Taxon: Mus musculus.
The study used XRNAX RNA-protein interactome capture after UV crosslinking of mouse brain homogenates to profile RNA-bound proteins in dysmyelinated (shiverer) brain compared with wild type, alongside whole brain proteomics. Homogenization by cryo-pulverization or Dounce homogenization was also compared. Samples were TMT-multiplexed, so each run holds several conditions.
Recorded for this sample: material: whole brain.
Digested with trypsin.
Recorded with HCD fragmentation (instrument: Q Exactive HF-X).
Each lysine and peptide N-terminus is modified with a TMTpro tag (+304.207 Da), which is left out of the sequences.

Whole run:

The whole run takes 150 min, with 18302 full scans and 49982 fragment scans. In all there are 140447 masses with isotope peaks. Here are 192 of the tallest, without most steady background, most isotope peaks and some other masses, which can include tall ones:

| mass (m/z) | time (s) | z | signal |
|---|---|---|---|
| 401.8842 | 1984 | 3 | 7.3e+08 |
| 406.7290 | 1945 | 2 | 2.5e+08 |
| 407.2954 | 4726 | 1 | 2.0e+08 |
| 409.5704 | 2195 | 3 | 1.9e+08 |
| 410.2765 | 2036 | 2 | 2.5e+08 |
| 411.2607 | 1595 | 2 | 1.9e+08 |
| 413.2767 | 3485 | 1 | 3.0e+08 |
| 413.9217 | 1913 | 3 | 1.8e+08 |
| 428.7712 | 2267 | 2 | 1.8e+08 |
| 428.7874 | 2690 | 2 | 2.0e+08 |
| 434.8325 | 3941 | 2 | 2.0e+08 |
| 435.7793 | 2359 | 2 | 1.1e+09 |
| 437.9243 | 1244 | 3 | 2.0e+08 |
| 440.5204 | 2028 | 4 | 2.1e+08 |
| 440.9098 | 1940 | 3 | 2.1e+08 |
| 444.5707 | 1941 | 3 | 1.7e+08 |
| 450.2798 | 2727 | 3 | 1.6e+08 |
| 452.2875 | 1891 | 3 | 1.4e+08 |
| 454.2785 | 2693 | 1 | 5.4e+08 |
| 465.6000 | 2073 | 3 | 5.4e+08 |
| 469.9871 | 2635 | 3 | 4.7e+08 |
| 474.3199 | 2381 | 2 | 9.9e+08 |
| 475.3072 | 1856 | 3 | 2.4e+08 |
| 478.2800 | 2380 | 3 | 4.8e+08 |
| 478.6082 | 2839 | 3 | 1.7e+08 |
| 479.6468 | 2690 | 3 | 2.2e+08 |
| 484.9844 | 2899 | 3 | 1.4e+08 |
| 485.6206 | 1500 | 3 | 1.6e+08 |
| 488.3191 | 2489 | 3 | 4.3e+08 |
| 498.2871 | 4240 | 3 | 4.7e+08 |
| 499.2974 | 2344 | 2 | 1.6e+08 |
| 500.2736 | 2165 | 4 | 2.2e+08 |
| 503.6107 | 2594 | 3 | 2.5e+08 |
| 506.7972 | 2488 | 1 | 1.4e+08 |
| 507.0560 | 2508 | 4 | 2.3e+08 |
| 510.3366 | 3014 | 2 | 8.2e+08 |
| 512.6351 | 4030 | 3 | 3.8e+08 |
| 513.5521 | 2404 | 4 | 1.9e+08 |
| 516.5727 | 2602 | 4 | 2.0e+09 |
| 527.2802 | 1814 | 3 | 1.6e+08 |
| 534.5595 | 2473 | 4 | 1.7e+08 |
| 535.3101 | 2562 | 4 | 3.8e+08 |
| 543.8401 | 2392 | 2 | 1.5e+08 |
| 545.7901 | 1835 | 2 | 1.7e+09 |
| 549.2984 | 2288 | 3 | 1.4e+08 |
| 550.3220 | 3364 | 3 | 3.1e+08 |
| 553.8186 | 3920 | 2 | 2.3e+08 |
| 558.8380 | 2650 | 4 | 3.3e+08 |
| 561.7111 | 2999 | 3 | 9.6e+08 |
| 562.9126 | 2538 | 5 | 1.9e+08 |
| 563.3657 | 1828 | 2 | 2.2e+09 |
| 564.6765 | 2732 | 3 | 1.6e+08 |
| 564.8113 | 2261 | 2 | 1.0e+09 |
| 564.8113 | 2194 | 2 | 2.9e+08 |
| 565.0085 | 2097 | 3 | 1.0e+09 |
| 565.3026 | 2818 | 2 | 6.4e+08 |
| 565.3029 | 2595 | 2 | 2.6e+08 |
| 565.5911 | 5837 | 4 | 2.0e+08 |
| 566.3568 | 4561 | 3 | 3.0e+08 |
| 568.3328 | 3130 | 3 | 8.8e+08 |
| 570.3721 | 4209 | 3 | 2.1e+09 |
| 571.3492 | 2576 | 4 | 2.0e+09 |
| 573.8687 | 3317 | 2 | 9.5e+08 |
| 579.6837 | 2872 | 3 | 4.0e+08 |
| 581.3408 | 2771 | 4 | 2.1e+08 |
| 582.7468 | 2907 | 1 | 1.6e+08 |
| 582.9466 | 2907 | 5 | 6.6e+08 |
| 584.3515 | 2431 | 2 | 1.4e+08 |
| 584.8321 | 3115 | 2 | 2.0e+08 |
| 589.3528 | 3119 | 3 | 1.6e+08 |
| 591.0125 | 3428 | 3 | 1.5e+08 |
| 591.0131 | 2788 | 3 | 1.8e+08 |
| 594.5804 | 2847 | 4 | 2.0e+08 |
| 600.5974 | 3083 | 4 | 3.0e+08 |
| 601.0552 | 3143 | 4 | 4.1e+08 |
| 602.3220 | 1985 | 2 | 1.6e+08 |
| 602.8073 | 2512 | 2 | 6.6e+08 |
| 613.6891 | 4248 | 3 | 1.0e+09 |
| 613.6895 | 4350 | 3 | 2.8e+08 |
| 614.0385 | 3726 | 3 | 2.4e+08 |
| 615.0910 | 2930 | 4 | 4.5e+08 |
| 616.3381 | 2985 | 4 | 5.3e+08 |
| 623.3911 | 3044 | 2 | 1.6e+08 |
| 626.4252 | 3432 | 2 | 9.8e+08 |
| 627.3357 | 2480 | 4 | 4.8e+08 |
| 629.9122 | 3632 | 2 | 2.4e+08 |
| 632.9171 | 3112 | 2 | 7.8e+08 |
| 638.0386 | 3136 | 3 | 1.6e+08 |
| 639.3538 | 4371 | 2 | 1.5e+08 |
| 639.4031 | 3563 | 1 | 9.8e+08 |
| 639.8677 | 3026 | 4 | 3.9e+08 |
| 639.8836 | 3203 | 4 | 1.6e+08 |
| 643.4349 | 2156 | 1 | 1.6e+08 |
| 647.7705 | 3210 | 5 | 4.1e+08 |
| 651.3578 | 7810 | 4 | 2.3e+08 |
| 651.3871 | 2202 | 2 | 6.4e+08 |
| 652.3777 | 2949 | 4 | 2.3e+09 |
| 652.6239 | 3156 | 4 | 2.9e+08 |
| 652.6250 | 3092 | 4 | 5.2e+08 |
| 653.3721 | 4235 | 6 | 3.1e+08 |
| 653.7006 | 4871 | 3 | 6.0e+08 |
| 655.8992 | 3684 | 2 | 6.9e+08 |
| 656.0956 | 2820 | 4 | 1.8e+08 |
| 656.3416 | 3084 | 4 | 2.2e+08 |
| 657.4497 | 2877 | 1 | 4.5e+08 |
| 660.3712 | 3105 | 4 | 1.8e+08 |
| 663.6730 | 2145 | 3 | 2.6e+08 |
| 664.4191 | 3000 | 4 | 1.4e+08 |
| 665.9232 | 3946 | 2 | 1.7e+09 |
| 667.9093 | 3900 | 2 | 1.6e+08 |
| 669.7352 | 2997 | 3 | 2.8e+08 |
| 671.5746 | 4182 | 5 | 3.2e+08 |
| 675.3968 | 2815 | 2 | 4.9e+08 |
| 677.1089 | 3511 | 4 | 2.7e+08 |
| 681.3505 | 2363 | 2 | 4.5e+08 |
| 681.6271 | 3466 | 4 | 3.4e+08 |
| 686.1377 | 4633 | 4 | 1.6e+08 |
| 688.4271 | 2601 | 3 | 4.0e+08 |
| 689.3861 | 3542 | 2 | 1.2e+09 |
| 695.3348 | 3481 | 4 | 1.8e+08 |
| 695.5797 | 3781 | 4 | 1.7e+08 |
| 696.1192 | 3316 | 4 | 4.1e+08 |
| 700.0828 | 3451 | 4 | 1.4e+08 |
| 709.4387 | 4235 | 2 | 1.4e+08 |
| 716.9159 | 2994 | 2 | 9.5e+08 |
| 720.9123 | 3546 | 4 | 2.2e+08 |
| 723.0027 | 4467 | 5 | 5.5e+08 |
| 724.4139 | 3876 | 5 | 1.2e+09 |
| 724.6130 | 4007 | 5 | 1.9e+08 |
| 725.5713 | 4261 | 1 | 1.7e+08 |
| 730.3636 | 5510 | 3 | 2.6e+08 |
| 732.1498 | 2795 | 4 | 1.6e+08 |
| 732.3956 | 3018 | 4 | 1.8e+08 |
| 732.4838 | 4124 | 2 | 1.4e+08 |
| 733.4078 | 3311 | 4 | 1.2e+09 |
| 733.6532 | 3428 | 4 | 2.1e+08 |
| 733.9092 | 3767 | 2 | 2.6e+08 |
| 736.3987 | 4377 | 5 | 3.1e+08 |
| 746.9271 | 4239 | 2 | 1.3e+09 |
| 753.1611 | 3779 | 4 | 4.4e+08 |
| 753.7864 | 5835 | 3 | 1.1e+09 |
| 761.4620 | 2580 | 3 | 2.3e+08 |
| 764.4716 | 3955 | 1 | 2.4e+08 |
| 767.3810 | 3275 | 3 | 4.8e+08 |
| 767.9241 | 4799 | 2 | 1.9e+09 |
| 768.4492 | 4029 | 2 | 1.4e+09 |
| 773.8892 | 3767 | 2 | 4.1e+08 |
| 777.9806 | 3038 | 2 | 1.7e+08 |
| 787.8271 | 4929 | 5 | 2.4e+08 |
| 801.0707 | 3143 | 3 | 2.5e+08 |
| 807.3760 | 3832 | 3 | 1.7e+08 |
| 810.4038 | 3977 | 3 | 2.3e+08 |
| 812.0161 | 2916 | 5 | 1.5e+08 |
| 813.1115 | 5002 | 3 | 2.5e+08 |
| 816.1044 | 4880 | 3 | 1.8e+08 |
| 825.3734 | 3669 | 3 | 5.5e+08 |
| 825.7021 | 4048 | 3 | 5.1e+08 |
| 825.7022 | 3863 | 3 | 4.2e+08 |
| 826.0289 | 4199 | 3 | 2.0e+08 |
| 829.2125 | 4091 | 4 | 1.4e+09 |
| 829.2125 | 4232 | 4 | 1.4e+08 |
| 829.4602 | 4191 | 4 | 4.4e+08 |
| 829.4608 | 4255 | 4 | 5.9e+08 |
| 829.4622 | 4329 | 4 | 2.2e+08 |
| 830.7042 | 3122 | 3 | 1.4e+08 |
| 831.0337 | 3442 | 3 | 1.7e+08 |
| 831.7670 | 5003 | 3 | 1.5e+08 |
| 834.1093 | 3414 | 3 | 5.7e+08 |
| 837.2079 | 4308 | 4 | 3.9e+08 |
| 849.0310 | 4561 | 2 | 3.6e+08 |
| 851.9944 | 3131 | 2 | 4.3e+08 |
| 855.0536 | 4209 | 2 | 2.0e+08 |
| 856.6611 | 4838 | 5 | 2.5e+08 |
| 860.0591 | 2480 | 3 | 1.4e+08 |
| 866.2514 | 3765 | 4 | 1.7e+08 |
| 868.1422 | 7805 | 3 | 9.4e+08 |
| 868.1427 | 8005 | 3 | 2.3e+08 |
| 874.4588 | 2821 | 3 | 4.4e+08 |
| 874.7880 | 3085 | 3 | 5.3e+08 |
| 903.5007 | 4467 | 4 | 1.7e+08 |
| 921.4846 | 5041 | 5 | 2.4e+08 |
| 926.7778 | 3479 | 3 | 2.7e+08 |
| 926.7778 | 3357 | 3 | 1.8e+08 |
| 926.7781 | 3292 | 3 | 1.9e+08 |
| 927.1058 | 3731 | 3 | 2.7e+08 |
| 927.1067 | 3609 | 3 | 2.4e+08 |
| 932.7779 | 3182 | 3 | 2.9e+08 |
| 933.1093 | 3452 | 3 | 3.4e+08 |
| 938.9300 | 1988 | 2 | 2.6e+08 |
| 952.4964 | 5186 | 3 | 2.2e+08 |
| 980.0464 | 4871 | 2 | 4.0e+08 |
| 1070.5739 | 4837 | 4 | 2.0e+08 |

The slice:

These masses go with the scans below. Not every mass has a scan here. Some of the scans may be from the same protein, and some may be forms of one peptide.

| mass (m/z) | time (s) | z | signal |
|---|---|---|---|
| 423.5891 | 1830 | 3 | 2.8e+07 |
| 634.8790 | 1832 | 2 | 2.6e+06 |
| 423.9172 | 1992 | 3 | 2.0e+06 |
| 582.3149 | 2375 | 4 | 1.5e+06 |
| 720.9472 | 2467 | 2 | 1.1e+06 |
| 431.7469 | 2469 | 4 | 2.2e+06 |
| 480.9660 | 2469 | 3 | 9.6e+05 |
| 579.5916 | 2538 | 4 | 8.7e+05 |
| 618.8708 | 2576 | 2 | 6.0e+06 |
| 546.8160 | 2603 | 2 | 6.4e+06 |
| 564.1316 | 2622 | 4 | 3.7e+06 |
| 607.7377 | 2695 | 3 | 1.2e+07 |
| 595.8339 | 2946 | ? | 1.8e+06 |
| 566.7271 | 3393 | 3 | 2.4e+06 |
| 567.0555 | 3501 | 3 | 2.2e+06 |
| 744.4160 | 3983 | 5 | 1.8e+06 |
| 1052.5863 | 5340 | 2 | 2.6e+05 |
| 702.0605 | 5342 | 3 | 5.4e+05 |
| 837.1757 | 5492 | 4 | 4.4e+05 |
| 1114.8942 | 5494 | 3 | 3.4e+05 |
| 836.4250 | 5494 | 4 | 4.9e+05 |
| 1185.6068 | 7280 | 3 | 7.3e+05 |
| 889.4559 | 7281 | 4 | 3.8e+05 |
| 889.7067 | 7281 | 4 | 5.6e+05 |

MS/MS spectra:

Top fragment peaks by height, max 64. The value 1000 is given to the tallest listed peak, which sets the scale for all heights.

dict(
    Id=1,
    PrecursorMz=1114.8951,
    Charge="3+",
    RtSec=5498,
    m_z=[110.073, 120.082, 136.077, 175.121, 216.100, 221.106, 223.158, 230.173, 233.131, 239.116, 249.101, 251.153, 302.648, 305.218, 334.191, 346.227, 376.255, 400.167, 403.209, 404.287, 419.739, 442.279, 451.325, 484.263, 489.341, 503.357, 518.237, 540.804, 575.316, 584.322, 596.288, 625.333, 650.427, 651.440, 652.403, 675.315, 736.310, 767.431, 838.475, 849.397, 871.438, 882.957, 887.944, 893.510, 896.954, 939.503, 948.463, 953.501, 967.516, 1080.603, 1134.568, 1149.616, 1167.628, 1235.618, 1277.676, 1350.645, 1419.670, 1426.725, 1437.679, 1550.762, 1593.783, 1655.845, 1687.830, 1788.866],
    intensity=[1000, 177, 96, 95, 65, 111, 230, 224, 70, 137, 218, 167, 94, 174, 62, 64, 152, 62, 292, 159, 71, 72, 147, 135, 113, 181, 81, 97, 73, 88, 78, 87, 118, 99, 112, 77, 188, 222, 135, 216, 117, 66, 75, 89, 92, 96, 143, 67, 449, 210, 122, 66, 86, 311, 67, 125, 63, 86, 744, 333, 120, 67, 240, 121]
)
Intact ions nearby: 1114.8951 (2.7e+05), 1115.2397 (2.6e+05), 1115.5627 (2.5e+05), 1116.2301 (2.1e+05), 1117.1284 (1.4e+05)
Best candidate: ALYDAELSQMQTHISDTSVVLSMDNNR, 0.99
From: Keratin, type II cytoskeletal 6A (KRT6A, P02538, Homo sapiens) (or a close relative), a common contaminant
Annotation:
- imm(H), 110.073
- imm(Y), 136.077
- y1, 175.121
- int. SQ, 216.100
- int. TH-H2O, 221.106
- int. HI-CO, 223.158
- int. TH, 239.116
- int. HI, 251.153
- tag ion, 305.218
- b1, 376.255
- y3, 403.209
- b2, 489.341
- y4, 518.237
- b3, 652.403
- y6, 736.310
- b4, 767.431
- b5, 838.475
- y7, 849.397
- b13-H2O++, 887.944
- b13++, 896.954
- y8, 948.463
- b14++, 953.501
- b6, 967.516
- b7, 1080.603
- y10, 1134.568
- b8-H2O, 1149.616
- b8, 1167.628
- y11, 1235.618
- b9-H2O, 1277.676
- y12, 1350.645
- y13-H2O, 1419.670
- b10, 1426.725
- y13, 1437.679
- y14, 1550.762
- b12, 1655.845
- y15, 1687.830
- y16, 1788.866

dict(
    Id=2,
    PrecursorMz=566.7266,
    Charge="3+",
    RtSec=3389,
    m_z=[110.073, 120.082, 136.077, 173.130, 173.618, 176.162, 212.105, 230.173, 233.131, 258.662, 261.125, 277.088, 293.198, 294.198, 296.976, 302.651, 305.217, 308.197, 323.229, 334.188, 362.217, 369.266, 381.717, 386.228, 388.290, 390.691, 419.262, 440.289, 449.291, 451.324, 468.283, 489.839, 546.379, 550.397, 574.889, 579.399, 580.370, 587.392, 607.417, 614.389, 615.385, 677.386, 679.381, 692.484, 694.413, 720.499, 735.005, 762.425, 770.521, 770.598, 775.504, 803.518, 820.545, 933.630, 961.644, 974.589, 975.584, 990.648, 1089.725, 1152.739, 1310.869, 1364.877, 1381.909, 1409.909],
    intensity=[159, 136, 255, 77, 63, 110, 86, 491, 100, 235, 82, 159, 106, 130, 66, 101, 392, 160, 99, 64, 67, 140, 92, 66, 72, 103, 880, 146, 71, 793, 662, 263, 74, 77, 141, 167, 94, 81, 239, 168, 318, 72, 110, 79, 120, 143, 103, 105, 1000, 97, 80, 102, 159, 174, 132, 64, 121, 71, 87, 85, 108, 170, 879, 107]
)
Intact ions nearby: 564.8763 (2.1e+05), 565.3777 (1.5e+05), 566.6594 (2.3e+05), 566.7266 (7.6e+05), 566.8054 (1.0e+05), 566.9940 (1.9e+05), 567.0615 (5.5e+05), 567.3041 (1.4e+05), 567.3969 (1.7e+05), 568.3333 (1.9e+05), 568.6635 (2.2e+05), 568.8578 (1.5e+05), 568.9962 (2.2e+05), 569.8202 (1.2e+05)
Best candidate: KLQIGVK, 0.75; or anything else, 0.25
From: Peptidyl-prolyl cis-trans isomerase FKBP2 (Fkbp2, P45878), if the peptide is right
Annotation:
- tag ion, 305.217
- b1++, 369.266
- y1, 451.324
- b3++, 489.839
- b4++, 546.379
- y2, 550.397
- b5++, 574.889
- y3, 607.417
- y4, 720.499
- y6, 961.644

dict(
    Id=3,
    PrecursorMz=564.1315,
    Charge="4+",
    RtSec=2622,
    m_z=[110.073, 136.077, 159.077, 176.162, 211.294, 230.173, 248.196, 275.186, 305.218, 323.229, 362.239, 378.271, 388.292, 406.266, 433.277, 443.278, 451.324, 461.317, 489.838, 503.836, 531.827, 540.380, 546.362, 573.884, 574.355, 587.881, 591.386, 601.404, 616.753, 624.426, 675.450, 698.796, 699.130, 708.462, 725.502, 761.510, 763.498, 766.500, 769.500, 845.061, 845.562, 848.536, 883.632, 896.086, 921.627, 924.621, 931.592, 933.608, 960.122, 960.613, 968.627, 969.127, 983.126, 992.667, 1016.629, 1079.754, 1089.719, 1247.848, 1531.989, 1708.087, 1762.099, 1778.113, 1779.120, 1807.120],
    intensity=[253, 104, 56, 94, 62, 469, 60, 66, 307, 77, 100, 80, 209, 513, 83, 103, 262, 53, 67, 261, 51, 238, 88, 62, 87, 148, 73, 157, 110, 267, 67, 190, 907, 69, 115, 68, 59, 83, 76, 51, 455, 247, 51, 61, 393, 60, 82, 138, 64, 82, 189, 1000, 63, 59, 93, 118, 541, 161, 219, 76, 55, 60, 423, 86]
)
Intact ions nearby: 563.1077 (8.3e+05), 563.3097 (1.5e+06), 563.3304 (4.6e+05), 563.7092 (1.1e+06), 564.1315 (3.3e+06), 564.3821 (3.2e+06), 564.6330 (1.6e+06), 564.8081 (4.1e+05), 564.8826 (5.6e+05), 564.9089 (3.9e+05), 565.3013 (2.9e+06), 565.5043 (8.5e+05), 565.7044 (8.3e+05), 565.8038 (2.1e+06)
Best candidate: TPAKPAPVKK, 0.99
From: EG331392 protein (Gm5124, B2RQA0)
Annotation:
- tag ion, 305.218
- a1, 378.271
- b1, 406.266
- y1, 451.324
- b4++, 503.836
- y4++, 540.380
- a3, 546.362
- b3, 574.355
- b6++, 587.881
- int. PAK, 601.404
- y9+++, 616.753
- y6++, 624.426
- int. PAKPA, 769.500
- y2, 883.632
- y9++, 924.621
- y4, 1079.754
- y6, 1247.848

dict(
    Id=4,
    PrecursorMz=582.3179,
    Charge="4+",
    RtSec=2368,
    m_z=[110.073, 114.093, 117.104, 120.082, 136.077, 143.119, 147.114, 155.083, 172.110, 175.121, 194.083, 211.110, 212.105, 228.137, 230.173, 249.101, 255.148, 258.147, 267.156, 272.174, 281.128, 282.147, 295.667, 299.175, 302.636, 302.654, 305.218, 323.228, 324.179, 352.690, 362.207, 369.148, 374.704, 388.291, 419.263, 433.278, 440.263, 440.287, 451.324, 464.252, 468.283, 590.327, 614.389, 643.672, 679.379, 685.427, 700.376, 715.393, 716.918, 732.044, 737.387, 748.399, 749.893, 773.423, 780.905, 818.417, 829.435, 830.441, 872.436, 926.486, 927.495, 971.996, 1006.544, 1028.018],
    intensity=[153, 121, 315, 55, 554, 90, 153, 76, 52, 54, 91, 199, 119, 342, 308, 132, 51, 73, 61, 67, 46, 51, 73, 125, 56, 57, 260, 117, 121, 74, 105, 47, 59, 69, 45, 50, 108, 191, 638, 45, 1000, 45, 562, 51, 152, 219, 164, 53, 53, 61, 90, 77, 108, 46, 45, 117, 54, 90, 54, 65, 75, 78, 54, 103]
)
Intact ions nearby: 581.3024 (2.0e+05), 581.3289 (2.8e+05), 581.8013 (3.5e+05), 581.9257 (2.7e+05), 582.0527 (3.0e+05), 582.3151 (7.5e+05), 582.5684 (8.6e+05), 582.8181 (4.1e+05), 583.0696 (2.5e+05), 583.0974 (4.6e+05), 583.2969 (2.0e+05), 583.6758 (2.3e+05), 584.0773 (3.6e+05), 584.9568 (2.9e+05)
Best candidate: GGGGGGGGSSYVSSSRSATK picked at isotope +2, 0.45; or anything else, 0.55
From: Keratin, type II cytoskeletal 1b (Krt77, Q6IFZ6) (or a close relative), if the peptide is right
Annotation:
- imm(Y), 136.077
- b2, 419.263
- y1, 451.324
- y6-H2O++, 468.283
- b5, 590.327
- y12-H2O++, 773.423
- y14-H2O++, 830.441

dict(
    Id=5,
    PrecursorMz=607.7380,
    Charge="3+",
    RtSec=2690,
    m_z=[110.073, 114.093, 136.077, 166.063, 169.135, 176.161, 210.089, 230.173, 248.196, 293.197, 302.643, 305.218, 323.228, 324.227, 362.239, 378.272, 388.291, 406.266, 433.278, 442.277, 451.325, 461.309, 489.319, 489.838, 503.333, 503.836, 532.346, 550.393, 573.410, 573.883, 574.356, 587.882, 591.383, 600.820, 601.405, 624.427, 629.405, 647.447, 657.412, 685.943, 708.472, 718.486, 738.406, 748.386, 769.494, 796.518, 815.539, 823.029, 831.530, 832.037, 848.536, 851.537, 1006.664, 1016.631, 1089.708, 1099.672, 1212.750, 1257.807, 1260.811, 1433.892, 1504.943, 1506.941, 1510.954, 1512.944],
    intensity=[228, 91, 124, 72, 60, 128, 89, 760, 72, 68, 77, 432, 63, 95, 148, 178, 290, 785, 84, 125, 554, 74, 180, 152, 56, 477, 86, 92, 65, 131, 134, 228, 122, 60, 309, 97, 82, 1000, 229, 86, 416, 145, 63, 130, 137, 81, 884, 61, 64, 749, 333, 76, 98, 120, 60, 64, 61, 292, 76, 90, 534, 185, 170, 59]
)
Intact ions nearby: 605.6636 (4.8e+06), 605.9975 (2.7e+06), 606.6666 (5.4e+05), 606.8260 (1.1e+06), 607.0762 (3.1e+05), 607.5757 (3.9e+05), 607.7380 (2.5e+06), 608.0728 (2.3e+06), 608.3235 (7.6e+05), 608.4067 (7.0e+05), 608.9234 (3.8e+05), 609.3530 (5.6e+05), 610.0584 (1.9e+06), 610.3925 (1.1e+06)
Relative to scan 3, the neutral mass is about 432.30 Da lighter. Recurring here: that scan's b1, b3, b4++, b6++ and y1. Moved by the same mass, divided by the ion's charge: scan 3's y4 to 647.447 (y3 here), y4++ to 324.227 (y3++ here), y6 to 815.539 (y5 here), y9++ to 708.472 (y8++ here).
Best candidate: TPAKPAPVK, 0.99
From: EG331392 protein (Gm5124, B2RQA0)
Annotation:
- tag ion, 305.218
- y3++, 324.227
- a1, 378.272
- b1, 406.266
- y1, 451.325
- b4++, 503.836
- y2, 550.393
- b3, 574.356
- b6++, 587.882
- int. PAK, 601.405
- y6++, 624.427
- y3, 647.447
- b8++, 685.943
- y8++, 708.472
- y4, 718.486
- int. PAKPA, 769.494
- y5, 815.539
- b4, 1006.664

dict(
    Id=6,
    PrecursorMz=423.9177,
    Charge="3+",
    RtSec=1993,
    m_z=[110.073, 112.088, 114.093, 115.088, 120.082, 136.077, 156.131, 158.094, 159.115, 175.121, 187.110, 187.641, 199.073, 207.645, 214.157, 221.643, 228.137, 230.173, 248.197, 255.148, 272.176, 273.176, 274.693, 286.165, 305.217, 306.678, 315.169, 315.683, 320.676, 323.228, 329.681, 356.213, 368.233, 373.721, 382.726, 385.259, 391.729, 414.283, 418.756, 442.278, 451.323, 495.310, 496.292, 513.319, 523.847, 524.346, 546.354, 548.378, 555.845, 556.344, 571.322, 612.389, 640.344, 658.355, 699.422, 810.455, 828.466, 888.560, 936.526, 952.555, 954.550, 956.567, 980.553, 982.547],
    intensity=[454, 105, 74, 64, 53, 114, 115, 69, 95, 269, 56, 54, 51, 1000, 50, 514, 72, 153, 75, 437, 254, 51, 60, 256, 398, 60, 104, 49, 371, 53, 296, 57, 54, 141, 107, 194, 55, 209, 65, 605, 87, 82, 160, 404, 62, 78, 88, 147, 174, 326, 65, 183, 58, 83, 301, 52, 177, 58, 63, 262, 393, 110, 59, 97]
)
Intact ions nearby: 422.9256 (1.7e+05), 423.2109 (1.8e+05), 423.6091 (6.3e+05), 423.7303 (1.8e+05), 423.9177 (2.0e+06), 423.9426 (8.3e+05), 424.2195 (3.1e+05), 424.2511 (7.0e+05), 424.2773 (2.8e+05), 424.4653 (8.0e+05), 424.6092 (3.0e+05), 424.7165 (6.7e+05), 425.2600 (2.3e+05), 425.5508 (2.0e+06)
Best candidate: HQ[Deamidated]SVQLPR, 0.99
From: Polypyrimidine tract-binding protein 1 (Ptbp1, P17225)
Annotation:
- imm(H), 110.073
- imm(R-NH3), 112.088
- y1-NH3, 158.094
- int. SV-CO, 159.115
- y1, 175.121
- int. SV, 187.110
- b1++, 221.643
- int. VQ, 228.137
- y2-NH3, 255.148
- y2, 272.176
- b2++, 286.165
- tag ion, 305.217
- int. SVQ, 315.169
- b3-H2O++, 320.676
- b3++, 329.681
- y3-NH3, 368.233
- y3, 385.259
- a1, 414.283
- b1, 442.278
- y4-H2O, 495.310
- y4-NH3, 496.292
- y4, 513.319
- b2, 571.322
- y5, 612.389
- b3-H2O, 640.344
- b3, 658.355
- y6, 699.422
- y7-H2O, 810.455
- y7, 828.466
- b6-H2O, 980.553

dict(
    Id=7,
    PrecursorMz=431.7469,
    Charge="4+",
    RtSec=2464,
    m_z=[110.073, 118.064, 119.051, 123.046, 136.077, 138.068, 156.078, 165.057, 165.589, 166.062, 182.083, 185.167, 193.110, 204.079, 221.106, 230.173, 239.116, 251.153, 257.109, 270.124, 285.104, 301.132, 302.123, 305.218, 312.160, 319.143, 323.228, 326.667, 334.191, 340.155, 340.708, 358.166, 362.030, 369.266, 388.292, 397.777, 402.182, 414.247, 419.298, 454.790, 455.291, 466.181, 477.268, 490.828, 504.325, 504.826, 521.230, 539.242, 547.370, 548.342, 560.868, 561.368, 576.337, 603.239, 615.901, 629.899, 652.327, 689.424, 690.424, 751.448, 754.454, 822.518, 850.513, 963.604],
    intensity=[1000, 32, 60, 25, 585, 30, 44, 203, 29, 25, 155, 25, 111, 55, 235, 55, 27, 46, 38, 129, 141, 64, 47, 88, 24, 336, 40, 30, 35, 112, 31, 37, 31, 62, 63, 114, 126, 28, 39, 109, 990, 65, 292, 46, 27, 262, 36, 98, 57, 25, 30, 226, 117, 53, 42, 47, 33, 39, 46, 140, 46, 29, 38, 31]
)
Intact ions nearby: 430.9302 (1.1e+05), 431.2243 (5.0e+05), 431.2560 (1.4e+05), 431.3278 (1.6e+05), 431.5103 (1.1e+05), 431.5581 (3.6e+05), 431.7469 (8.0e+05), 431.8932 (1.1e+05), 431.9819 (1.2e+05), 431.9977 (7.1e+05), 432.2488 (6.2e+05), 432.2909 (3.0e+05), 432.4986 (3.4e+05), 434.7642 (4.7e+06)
Best candidate: KGDVLHM[Oxidation]HY, 0.99
From: Peptidyl-prolyl cis-trans isomerase FKBP2 (Fkbp2, P45878)
Annotation:
- imm(H), 110.073
- imm(Y), 136.077
- y1, 182.083
- int. LH, 251.153
- int. HM[Oxidation]-CO, 257.109
- y4-CH4SO++, 270.124
- int. HM[Oxidation], 285.104
- y2-H2O, 301.132
- y4++, 302.123
- tag ion, 305.218
- y2, 319.143
- b1++, 369.266
- b2++, 397.777
- y3-CH4SO, 402.182
- b3++, 455.291
- y3, 466.181
- b4++, 504.826
- y4-CH4SO, 539.242
- b5++, 561.368
- y4, 603.239
- b6++, 629.899
- y5-CH4SO, 652.327

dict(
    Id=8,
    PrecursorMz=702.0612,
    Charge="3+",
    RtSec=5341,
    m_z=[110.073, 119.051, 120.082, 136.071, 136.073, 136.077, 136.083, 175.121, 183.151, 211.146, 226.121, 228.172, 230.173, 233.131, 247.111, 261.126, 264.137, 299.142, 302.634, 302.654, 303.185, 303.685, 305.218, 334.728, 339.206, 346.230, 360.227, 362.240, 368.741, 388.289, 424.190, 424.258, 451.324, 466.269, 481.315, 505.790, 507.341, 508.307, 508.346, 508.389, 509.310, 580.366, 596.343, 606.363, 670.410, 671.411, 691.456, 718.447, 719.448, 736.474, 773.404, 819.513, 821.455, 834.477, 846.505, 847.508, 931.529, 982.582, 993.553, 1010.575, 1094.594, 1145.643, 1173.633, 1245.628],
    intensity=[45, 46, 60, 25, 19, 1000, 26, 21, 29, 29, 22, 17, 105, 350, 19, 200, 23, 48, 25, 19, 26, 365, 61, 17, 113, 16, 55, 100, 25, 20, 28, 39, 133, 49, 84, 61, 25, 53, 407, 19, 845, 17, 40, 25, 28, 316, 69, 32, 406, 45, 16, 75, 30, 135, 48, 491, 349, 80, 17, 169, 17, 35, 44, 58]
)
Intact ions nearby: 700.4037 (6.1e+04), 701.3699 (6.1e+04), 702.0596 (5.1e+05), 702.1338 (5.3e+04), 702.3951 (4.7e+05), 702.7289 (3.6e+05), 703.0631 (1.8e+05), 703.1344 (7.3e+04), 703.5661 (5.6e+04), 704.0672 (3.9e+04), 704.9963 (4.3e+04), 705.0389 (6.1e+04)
Best candidate: GFPLQYYPYYGK, 0.99
From: Sodium/potassium-transporting ATPase subunit beta-1 (Atp1b1, P14094)
Annotation:
- imm(F), 120.082
- imm(Y), 136.077
- int. PL-CO, 183.151
- int. PL, 211.146
- int. YP-CO, 233.131
- int. YP, 261.126
- tag ion, 305.218
- int. PLQ, 339.206
- b1, 362.240
- int. YYP, 424.190
- y1, 451.324
- y5++, 466.269
- a2, 481.315
- y2, 508.346
- b2, 509.310
- b3, 606.363
- y3, 671.411
- a4, 691.456
- b4, 719.448
- a5, 819.513
- y4, 834.477
- b5, 847.508
- y5, 931.529
- a6, 982.582
- b6-NH3, 993.553
- b6, 1010.575
- y6, 1094.594
- a7, 1145.643
- b7, 1173.633

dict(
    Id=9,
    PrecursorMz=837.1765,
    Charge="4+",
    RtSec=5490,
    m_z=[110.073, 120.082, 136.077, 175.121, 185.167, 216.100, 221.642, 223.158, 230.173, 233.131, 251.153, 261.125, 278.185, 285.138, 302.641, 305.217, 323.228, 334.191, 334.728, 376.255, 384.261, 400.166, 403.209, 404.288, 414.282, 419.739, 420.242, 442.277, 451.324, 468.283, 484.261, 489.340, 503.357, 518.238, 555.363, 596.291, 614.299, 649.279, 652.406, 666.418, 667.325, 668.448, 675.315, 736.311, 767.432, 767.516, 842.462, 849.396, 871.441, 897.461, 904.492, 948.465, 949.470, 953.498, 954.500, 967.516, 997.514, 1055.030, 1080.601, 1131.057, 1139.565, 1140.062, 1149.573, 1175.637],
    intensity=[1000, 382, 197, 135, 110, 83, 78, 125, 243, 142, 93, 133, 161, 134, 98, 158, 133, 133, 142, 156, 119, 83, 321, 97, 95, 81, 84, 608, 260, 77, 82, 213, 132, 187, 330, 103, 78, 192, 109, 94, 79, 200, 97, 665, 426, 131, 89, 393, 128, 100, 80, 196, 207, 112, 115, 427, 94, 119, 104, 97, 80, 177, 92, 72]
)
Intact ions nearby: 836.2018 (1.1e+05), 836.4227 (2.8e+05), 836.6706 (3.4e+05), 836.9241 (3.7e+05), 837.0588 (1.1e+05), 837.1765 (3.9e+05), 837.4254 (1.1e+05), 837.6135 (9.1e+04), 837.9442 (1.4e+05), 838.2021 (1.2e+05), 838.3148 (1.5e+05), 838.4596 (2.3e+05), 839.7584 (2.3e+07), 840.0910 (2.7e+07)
Best candidate: ALYDAELSQMQTHISDTSVVLSMDNNR picked at isotope +3, 0.95
From: Keratin, type II cytoskeletal 6A (KRT6A, P02538, Homo sapiens) (or a close relative), a common contaminant
Annotation:
- imm(H), 110.073
- imm(Y), 136.077
- y1, 175.121
- int. SQ, 216.100
- int. HI-CO, 223.158
- int. HI, 251.153
- tag ion, 305.217
- b1, 376.255
- y3, 403.209
- b2, 489.340
- y4, 518.238
- y5, 649.279
- b3, 652.406
- y6, 736.311
- b4, 767.432
- y7, 849.396
- y8, 948.465
- y8 isotope, 949.470
- b14++, 953.498
- b6, 967.516
- b7, 1080.601
- b18-H2O++, 1139.565
- b18-NH3++, 1140.062

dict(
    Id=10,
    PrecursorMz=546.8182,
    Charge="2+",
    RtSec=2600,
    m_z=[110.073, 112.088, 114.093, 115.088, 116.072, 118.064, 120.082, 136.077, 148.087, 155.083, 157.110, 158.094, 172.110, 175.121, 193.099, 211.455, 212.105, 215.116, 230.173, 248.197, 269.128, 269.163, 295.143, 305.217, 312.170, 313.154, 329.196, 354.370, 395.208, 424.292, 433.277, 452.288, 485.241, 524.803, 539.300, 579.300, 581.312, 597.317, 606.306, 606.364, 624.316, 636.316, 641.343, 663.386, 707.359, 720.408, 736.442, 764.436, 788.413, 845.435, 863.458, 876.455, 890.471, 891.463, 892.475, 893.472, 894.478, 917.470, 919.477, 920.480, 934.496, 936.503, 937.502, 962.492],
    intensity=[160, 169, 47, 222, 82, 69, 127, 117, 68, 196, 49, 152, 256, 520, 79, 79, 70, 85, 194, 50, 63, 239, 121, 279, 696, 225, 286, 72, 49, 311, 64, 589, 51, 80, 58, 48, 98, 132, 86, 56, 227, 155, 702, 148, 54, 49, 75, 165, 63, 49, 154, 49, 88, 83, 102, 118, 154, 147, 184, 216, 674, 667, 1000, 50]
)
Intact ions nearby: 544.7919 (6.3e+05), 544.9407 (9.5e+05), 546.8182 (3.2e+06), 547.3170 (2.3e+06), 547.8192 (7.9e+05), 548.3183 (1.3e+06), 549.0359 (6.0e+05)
Best candidate: FPGGTPGR, 0.95
From: DnaJ homolog subfamily C member 1 (Dnajc1, Q61712)
Annotation:
- imm(R-NH3), 112.088
- imm(F), 120.082
- y1-H2O, 157.110
- y1-NH3, 158.094
- y1, 175.121
- int. PGG, 212.105
- y2-NH3, 215.116
- tag ion, 305.217
- y3-NH3, 312.170
- int. PGGT, 313.154
- y3, 329.196
- a1, 424.292
- b1, 452.288
- b3, 606.364
- y7-NH3, 624.316
- y7, 641.343
- b4, 663.386
- a5, 736.442
- b5, 764.436

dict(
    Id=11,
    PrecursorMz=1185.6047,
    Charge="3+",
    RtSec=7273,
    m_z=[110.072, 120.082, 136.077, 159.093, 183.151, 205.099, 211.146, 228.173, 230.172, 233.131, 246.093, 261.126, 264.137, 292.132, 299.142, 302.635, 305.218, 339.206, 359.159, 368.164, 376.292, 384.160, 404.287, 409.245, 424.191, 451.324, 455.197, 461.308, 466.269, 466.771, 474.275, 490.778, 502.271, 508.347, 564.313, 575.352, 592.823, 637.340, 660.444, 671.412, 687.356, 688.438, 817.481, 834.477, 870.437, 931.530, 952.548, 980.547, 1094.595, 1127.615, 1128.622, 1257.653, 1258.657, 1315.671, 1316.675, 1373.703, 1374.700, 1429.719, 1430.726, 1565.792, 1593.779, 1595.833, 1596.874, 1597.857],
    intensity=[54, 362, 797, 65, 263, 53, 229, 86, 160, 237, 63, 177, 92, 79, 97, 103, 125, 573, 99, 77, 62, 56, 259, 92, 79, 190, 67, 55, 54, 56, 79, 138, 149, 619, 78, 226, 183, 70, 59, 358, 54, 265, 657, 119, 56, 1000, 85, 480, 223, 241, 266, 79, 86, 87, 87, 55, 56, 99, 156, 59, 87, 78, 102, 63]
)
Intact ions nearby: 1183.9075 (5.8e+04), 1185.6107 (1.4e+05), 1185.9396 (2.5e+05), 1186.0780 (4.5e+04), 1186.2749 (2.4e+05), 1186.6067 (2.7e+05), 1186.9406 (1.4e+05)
Relative to scan 8, the neutral mass is about 1450.63 Da heavier. The peaks in common include that scan's y1, y2, y3, y4, y5, y5++ and y6.
Best candidate: VGNIEYFGMGGYYGFPLQYYPYYGK, 0.99
From: Sodium/potassium-transporting ATPase subunit beta-1 (Atp1b1, P14094)
Annotation:
- imm(F), 120.082
- imm(Y), 136.077
- int. PL-CO, 183.151
- int. FG, 205.099
- int. PL, 211.146
- int. YP-CO, 233.131
- int. GMG, 246.093
- int. YP, 261.126
- int. QY-CO, 264.137
- int. QY, 292.132
- tag ion, 305.218
- int. PLQ, 339.206
- int. YFG, 368.164
- a1, 376.292
- int. GYY, 384.160
- b1, 404.287
- int. YYP, 424.191
- y1, 451.324
- int. QYY, 455.197
- b2, 461.308
- y5++, 466.269
- y5++ isotope, 466.771
- int. PLQY, 502.271
- y2, 508.347
- b3, 575.352
- a4, 660.444
- y3, 671.412
- b4, 688.438
- b5, 817.481
- y4, 834.477
- y5, 931.530
- a6, 952.548
- b6, 980.547
- y6, 1094.595
- b7, 1127.615
- b7 isotope, 1128.622
- y7, 1257.653
- y7 isotope, 1258.657
- b9, 1315.671
- b9 isotope, 1316.675
- b11, 1429.719
- b11 isotope, 1430.726

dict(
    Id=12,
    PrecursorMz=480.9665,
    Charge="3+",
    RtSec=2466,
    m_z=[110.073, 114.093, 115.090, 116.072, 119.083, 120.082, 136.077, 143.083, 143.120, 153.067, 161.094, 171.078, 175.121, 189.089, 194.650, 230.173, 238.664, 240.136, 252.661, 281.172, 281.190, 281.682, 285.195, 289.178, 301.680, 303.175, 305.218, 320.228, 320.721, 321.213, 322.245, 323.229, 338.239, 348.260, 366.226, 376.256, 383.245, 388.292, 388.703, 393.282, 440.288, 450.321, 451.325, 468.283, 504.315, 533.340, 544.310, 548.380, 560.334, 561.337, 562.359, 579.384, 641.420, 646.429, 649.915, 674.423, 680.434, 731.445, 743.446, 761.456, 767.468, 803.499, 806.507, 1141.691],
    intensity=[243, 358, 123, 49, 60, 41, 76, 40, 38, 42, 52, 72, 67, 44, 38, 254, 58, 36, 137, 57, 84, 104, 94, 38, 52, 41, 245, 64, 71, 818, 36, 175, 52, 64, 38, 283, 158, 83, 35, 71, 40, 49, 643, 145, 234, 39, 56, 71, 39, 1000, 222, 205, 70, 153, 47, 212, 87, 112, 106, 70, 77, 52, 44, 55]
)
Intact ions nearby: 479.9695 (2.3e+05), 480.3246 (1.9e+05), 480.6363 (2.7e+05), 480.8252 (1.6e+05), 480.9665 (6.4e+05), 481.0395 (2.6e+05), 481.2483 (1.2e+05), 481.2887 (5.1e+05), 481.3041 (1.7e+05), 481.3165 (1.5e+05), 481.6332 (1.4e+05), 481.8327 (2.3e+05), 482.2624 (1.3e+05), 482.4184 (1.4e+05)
Best candidate: AQGLSTQK, 0.99
From: EG331392 protein (Gm5124, B2RQA0)
Annotation:
- int. ST-CO, 161.094
- int. ST-H2O, 171.078
- int. ST, 189.089
- y2-NH3++, 281.682
- tag ion, 305.218
- a1, 348.260
- b1, 376.256
- y1, 451.325
- b2, 504.315
- a3, 533.340
- b3-NH3, 544.310
- b3, 561.337
- y2-NH3, 562.359
- y2, 579.384
- a4, 646.429
- b4, 674.423
- y3, 680.434
- b5-H2O, 743.446
- b5, 761.456
- y4, 767.468

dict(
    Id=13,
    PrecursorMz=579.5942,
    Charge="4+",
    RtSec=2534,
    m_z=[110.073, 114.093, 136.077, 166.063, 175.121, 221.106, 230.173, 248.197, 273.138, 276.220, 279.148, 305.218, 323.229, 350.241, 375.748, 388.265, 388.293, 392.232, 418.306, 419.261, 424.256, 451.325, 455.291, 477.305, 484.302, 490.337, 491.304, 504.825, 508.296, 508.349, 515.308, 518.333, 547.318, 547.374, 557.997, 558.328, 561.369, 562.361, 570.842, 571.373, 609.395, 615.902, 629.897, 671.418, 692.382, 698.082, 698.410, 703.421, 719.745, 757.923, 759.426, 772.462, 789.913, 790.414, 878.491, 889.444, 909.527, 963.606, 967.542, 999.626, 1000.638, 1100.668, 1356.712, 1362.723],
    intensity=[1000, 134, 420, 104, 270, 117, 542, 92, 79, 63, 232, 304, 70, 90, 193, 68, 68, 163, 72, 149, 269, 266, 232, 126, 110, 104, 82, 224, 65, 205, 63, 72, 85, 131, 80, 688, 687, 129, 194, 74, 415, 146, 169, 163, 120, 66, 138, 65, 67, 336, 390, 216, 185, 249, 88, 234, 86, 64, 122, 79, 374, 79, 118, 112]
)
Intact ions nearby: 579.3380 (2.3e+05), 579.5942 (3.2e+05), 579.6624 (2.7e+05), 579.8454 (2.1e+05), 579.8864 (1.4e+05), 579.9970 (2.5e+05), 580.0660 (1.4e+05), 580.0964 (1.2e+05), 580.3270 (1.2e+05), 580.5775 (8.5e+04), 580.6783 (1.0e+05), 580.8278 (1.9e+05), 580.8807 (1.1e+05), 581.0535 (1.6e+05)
Best candidate: KGDVLHM[Oxidation]HYTGK picked at isotope +1, 0.99
From: Peptidyl-prolyl cis-trans isomerase FKBP2 (Fkbp2, P45878)
Annotation:
- imm(H), 110.073
- imm(Y), 136.077
- tag ion, 305.218
- y1, 451.325
- b3++, 455.291
- y2-H2O, 490.337
- b4++, 504.825
- y2, 508.349
- b5++, 561.369
- y3, 609.395
- b6++, 629.897
- b7++, 703.421
- y4, 772.462
- y5, 909.527

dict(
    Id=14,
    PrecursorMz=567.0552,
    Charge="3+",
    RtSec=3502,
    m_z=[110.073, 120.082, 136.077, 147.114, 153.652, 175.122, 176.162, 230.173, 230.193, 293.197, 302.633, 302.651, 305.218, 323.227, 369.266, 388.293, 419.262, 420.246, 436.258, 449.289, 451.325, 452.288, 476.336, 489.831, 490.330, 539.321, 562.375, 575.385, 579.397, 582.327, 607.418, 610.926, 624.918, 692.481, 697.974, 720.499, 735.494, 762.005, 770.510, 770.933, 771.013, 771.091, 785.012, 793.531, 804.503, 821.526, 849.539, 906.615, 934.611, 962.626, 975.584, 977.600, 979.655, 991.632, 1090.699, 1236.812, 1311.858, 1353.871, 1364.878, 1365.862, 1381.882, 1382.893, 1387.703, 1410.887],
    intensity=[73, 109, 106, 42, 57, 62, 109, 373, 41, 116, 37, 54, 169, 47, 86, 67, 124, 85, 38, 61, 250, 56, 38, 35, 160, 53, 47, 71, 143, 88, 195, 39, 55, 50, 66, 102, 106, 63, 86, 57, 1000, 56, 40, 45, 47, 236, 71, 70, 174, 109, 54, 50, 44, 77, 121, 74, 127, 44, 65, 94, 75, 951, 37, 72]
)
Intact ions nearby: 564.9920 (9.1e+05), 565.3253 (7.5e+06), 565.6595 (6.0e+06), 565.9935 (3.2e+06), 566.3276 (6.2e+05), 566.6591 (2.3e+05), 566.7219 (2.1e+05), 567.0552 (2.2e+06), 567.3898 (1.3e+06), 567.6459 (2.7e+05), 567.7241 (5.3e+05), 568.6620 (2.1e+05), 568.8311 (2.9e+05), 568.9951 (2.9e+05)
Best candidate: KLQ[Deamidated]IGVK, 0.99
From: Peptidyl-prolyl cis-trans isomerase FKBP2 (Fkbp2, P45878)
Annotation:
- tag ion, 305.218
- b1++, 369.266
- y1, 451.325
- b3++, 490.330
- b5++, 575.385
- y3, 607.418
- b6++, 624.918
- y4, 720.499
- y5, 849.539
- y6, 962.626
- b3, 979.655

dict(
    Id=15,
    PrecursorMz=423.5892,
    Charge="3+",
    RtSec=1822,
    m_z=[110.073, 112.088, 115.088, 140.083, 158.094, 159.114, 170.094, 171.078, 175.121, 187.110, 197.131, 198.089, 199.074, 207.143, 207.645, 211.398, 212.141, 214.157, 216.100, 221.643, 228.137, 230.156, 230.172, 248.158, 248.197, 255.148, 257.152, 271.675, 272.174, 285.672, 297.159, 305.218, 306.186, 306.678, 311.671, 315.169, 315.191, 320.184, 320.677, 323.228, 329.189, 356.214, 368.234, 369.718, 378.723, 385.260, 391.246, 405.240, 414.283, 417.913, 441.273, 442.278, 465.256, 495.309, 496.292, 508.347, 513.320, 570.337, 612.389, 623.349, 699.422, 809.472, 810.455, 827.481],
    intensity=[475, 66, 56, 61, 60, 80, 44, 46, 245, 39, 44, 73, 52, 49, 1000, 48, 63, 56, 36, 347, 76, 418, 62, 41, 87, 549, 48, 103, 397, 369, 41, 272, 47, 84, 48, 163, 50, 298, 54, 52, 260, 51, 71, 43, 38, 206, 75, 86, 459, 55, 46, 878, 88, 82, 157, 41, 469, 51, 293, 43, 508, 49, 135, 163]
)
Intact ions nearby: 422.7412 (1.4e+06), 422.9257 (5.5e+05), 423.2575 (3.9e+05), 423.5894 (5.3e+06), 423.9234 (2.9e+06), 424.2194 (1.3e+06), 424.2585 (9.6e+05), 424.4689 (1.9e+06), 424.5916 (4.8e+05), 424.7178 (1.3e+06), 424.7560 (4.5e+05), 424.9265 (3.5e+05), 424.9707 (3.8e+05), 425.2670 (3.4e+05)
Compared with scan 6, the neutral mass is about 0.99 Da lighter. Recurring here: scan 6's b1, b1++, y1, y2, y3, y4, y5 and y6. Shifted by that mass, divided by the ion's charge: scan 6's b2 to 570.337, b2++ to 285.672, b3++ to 329.189, y7 to 827.481.
Best candidate: HQSVQLPR, 0.99
From: Polypyrimidine tract-binding protein 1 (Ptbp1, P17225)
Annotation:
- imm(H), 110.073
- imm(R-NH3), 112.088
- y1-NH3, 158.094
- int. SV-CO, 159.114
- y1, 175.121
- int. SV, 187.110
- int. QS-H2O, 198.089
- int. QS, 216.100
- b1++, 221.643
- int. VQ, 228.137
- y2-NH3, 255.148
- y2, 272.174
- b2++, 285.672
- int. QSV-H2O, 297.159
- tag ion, 305.218
- int. QSV, 315.169
- b3-H2O++, 320.184
- b3-NH3++, 320.677
- b3++, 329.189
- y3-NH3, 368.234
- b4-H2O++, 369.718
- b4++, 378.723
- y3, 385.260
- y7-H2O++, 405.240
- a1, 414.283
- precursor-NH3+++, 417.913
- b1, 442.278
- y4-H2O, 495.309
- y4-NH3, 496.292
- y4, 513.320
- b2, 570.337
- y5, 612.389
- y6, 699.422
- y7-H2O, 809.472
- y7-NH3, 810.455
- y7, 827.481

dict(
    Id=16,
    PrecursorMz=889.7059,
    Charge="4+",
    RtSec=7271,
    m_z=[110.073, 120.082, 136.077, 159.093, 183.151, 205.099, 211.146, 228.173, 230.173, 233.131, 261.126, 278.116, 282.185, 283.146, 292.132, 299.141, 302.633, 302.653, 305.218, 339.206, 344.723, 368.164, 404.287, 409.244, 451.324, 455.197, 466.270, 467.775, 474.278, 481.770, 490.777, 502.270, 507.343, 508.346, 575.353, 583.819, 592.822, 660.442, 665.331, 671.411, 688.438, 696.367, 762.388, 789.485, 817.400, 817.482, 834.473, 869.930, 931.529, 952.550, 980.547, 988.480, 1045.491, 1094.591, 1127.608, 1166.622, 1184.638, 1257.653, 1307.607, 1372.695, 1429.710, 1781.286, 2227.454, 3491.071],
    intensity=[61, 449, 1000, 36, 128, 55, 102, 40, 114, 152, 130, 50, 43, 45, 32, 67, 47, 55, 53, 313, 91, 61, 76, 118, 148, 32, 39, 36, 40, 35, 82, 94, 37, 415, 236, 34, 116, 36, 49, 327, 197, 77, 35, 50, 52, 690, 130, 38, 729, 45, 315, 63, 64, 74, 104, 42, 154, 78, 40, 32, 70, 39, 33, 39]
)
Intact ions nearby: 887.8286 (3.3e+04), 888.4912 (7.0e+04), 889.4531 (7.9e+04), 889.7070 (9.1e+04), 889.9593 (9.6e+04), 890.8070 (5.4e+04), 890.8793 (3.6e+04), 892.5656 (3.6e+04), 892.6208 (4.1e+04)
Best candidate: VGNIEYFGMGGYYGFPLQYYPYYGK picked at isotope +1, 0.95
From: Sodium/potassium-transporting ATPase subunit beta-1 (Atp1b1, P14094)
Annotation:
- imm(F), 120.082
- imm(Y), 136.077
- int. PL-CO, 183.151
- int. FG, 205.099
- int. PL, 211.146
- int. YP-CO, 233.131
- int. YP, 261.126
- int. GGY, 278.116
- int. QY, 292.132
- tag ion, 305.218
- int. PLQ, 339.206
- int. YFG, 368.164
- b1, 404.287
- y1, 451.324
- int. QYY, 455.197
- y5++, 466.270
- int. PLQY, 502.270
- y2, 508.346
- b3, 575.353
- a4, 660.442
- int. PLQYY, 665.331
- y3, 671.411
- b4, 688.438
- int. PLQYYP, 762.388
- a5, 789.485
- b5, 817.482
- y4, 834.473
- y5, 931.529
- a6, 952.550
- b6, 980.547
- y6, 1094.591
- b7, 1127.608
- b8-H2O, 1166.622
- b8, 1184.638
- y7, 1257.653
- b10, 1372.695

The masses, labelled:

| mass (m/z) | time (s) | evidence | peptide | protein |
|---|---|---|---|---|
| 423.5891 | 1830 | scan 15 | HQSVQLPR | Ptbp1 |
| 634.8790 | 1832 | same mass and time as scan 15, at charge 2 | HQSVQLPR | Ptbp1 |
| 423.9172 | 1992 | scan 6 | HQ[Deamidated]SVQLPR | Ptbp1 |
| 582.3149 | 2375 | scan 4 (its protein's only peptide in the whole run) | GGGGGGGGSSYVSSSRSATK picked at isotope +2 (only a guess) | Krt77 (or a close relative), if the peptide is right (rests on one peptide) |
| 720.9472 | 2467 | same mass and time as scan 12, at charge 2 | AQGLSTQK | EG331392 protein (B2RQA0) |
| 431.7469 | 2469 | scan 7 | KGDVLHM[Oxidation]HY | Fkbp2 |
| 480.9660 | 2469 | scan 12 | AQGLSTQK | EG331392 protein (B2RQA0) |
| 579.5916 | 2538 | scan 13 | KGDVLHM[Oxidation]HYTGK picked at isotope +1 | Fkbp2 |
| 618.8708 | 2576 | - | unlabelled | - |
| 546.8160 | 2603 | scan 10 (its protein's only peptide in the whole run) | FPGGTPGR | Dnajc1 (rests on one peptide) |
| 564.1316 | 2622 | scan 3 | TPAKPAPVKK | EG331392 protein (B2RQA0) |
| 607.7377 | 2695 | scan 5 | TPAKPAPVK | EG331392 protein (B2RQA0) |
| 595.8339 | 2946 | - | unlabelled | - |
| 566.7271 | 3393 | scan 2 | KLQIGVK (uncertain) | Fkbp2, if the peptide is right |
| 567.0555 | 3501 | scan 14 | KLQ[Deamidated]IGVK | Fkbp2 |
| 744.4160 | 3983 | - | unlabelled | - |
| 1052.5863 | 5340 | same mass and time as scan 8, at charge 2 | GFPLQYYPYYGK | Atp1b1 |
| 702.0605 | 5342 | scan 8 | GFPLQYYPYYGK | Atp1b1 |
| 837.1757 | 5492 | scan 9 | ALYDAELSQMQTHISDTSVVLSMDNNR picked at isotope +3 | KRT6A of Homo sapiens (or a close relative), a contaminant |
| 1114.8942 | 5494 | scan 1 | ALYDAELSQMQTHISDTSVVLSMDNNR | KRT6A of Homo sapiens (or a close relative), a contaminant |
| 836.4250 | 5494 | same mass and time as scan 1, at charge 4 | ALYDAELSQMQTHISDTSVVLSMDNNR | KRT6A of Homo sapiens (or a close relative), a contaminant |
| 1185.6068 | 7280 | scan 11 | VGNIEYFGMGGYYGFPLQYYPYYGK | Atp1b1 |
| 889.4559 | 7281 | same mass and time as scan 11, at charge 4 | VGNIEYFGMGGYYGFPLQYYPYYGK | Atp1b1 |
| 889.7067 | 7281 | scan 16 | VGNIEYFGMGGYYGFPLQYYPYYGK picked at isotope +1 | Atp1b1 |

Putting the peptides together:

- Scans 3, 5 and 12: 3 peptides of EG331392 protein (Gm5124, B2RQA0). These scans cover residues 98-105 and 357-366 of its 509 residues.
- Scans 7, 13 and 14: 3 peptides of Peptidyl-prolyl cis-trans isomerase FKBP2 (Fkbp2, P45878). These scans cover residues 28-34 and 46-57 of its 140 residues. Scan 2 may belong here too.
- Scans 8, 11 and 16: 2 peptides of Sodium/potassium-transporting ATPase subunit beta-1 (Atp1b1, P14094). These scans cover residues 225-249 of its 304 residues.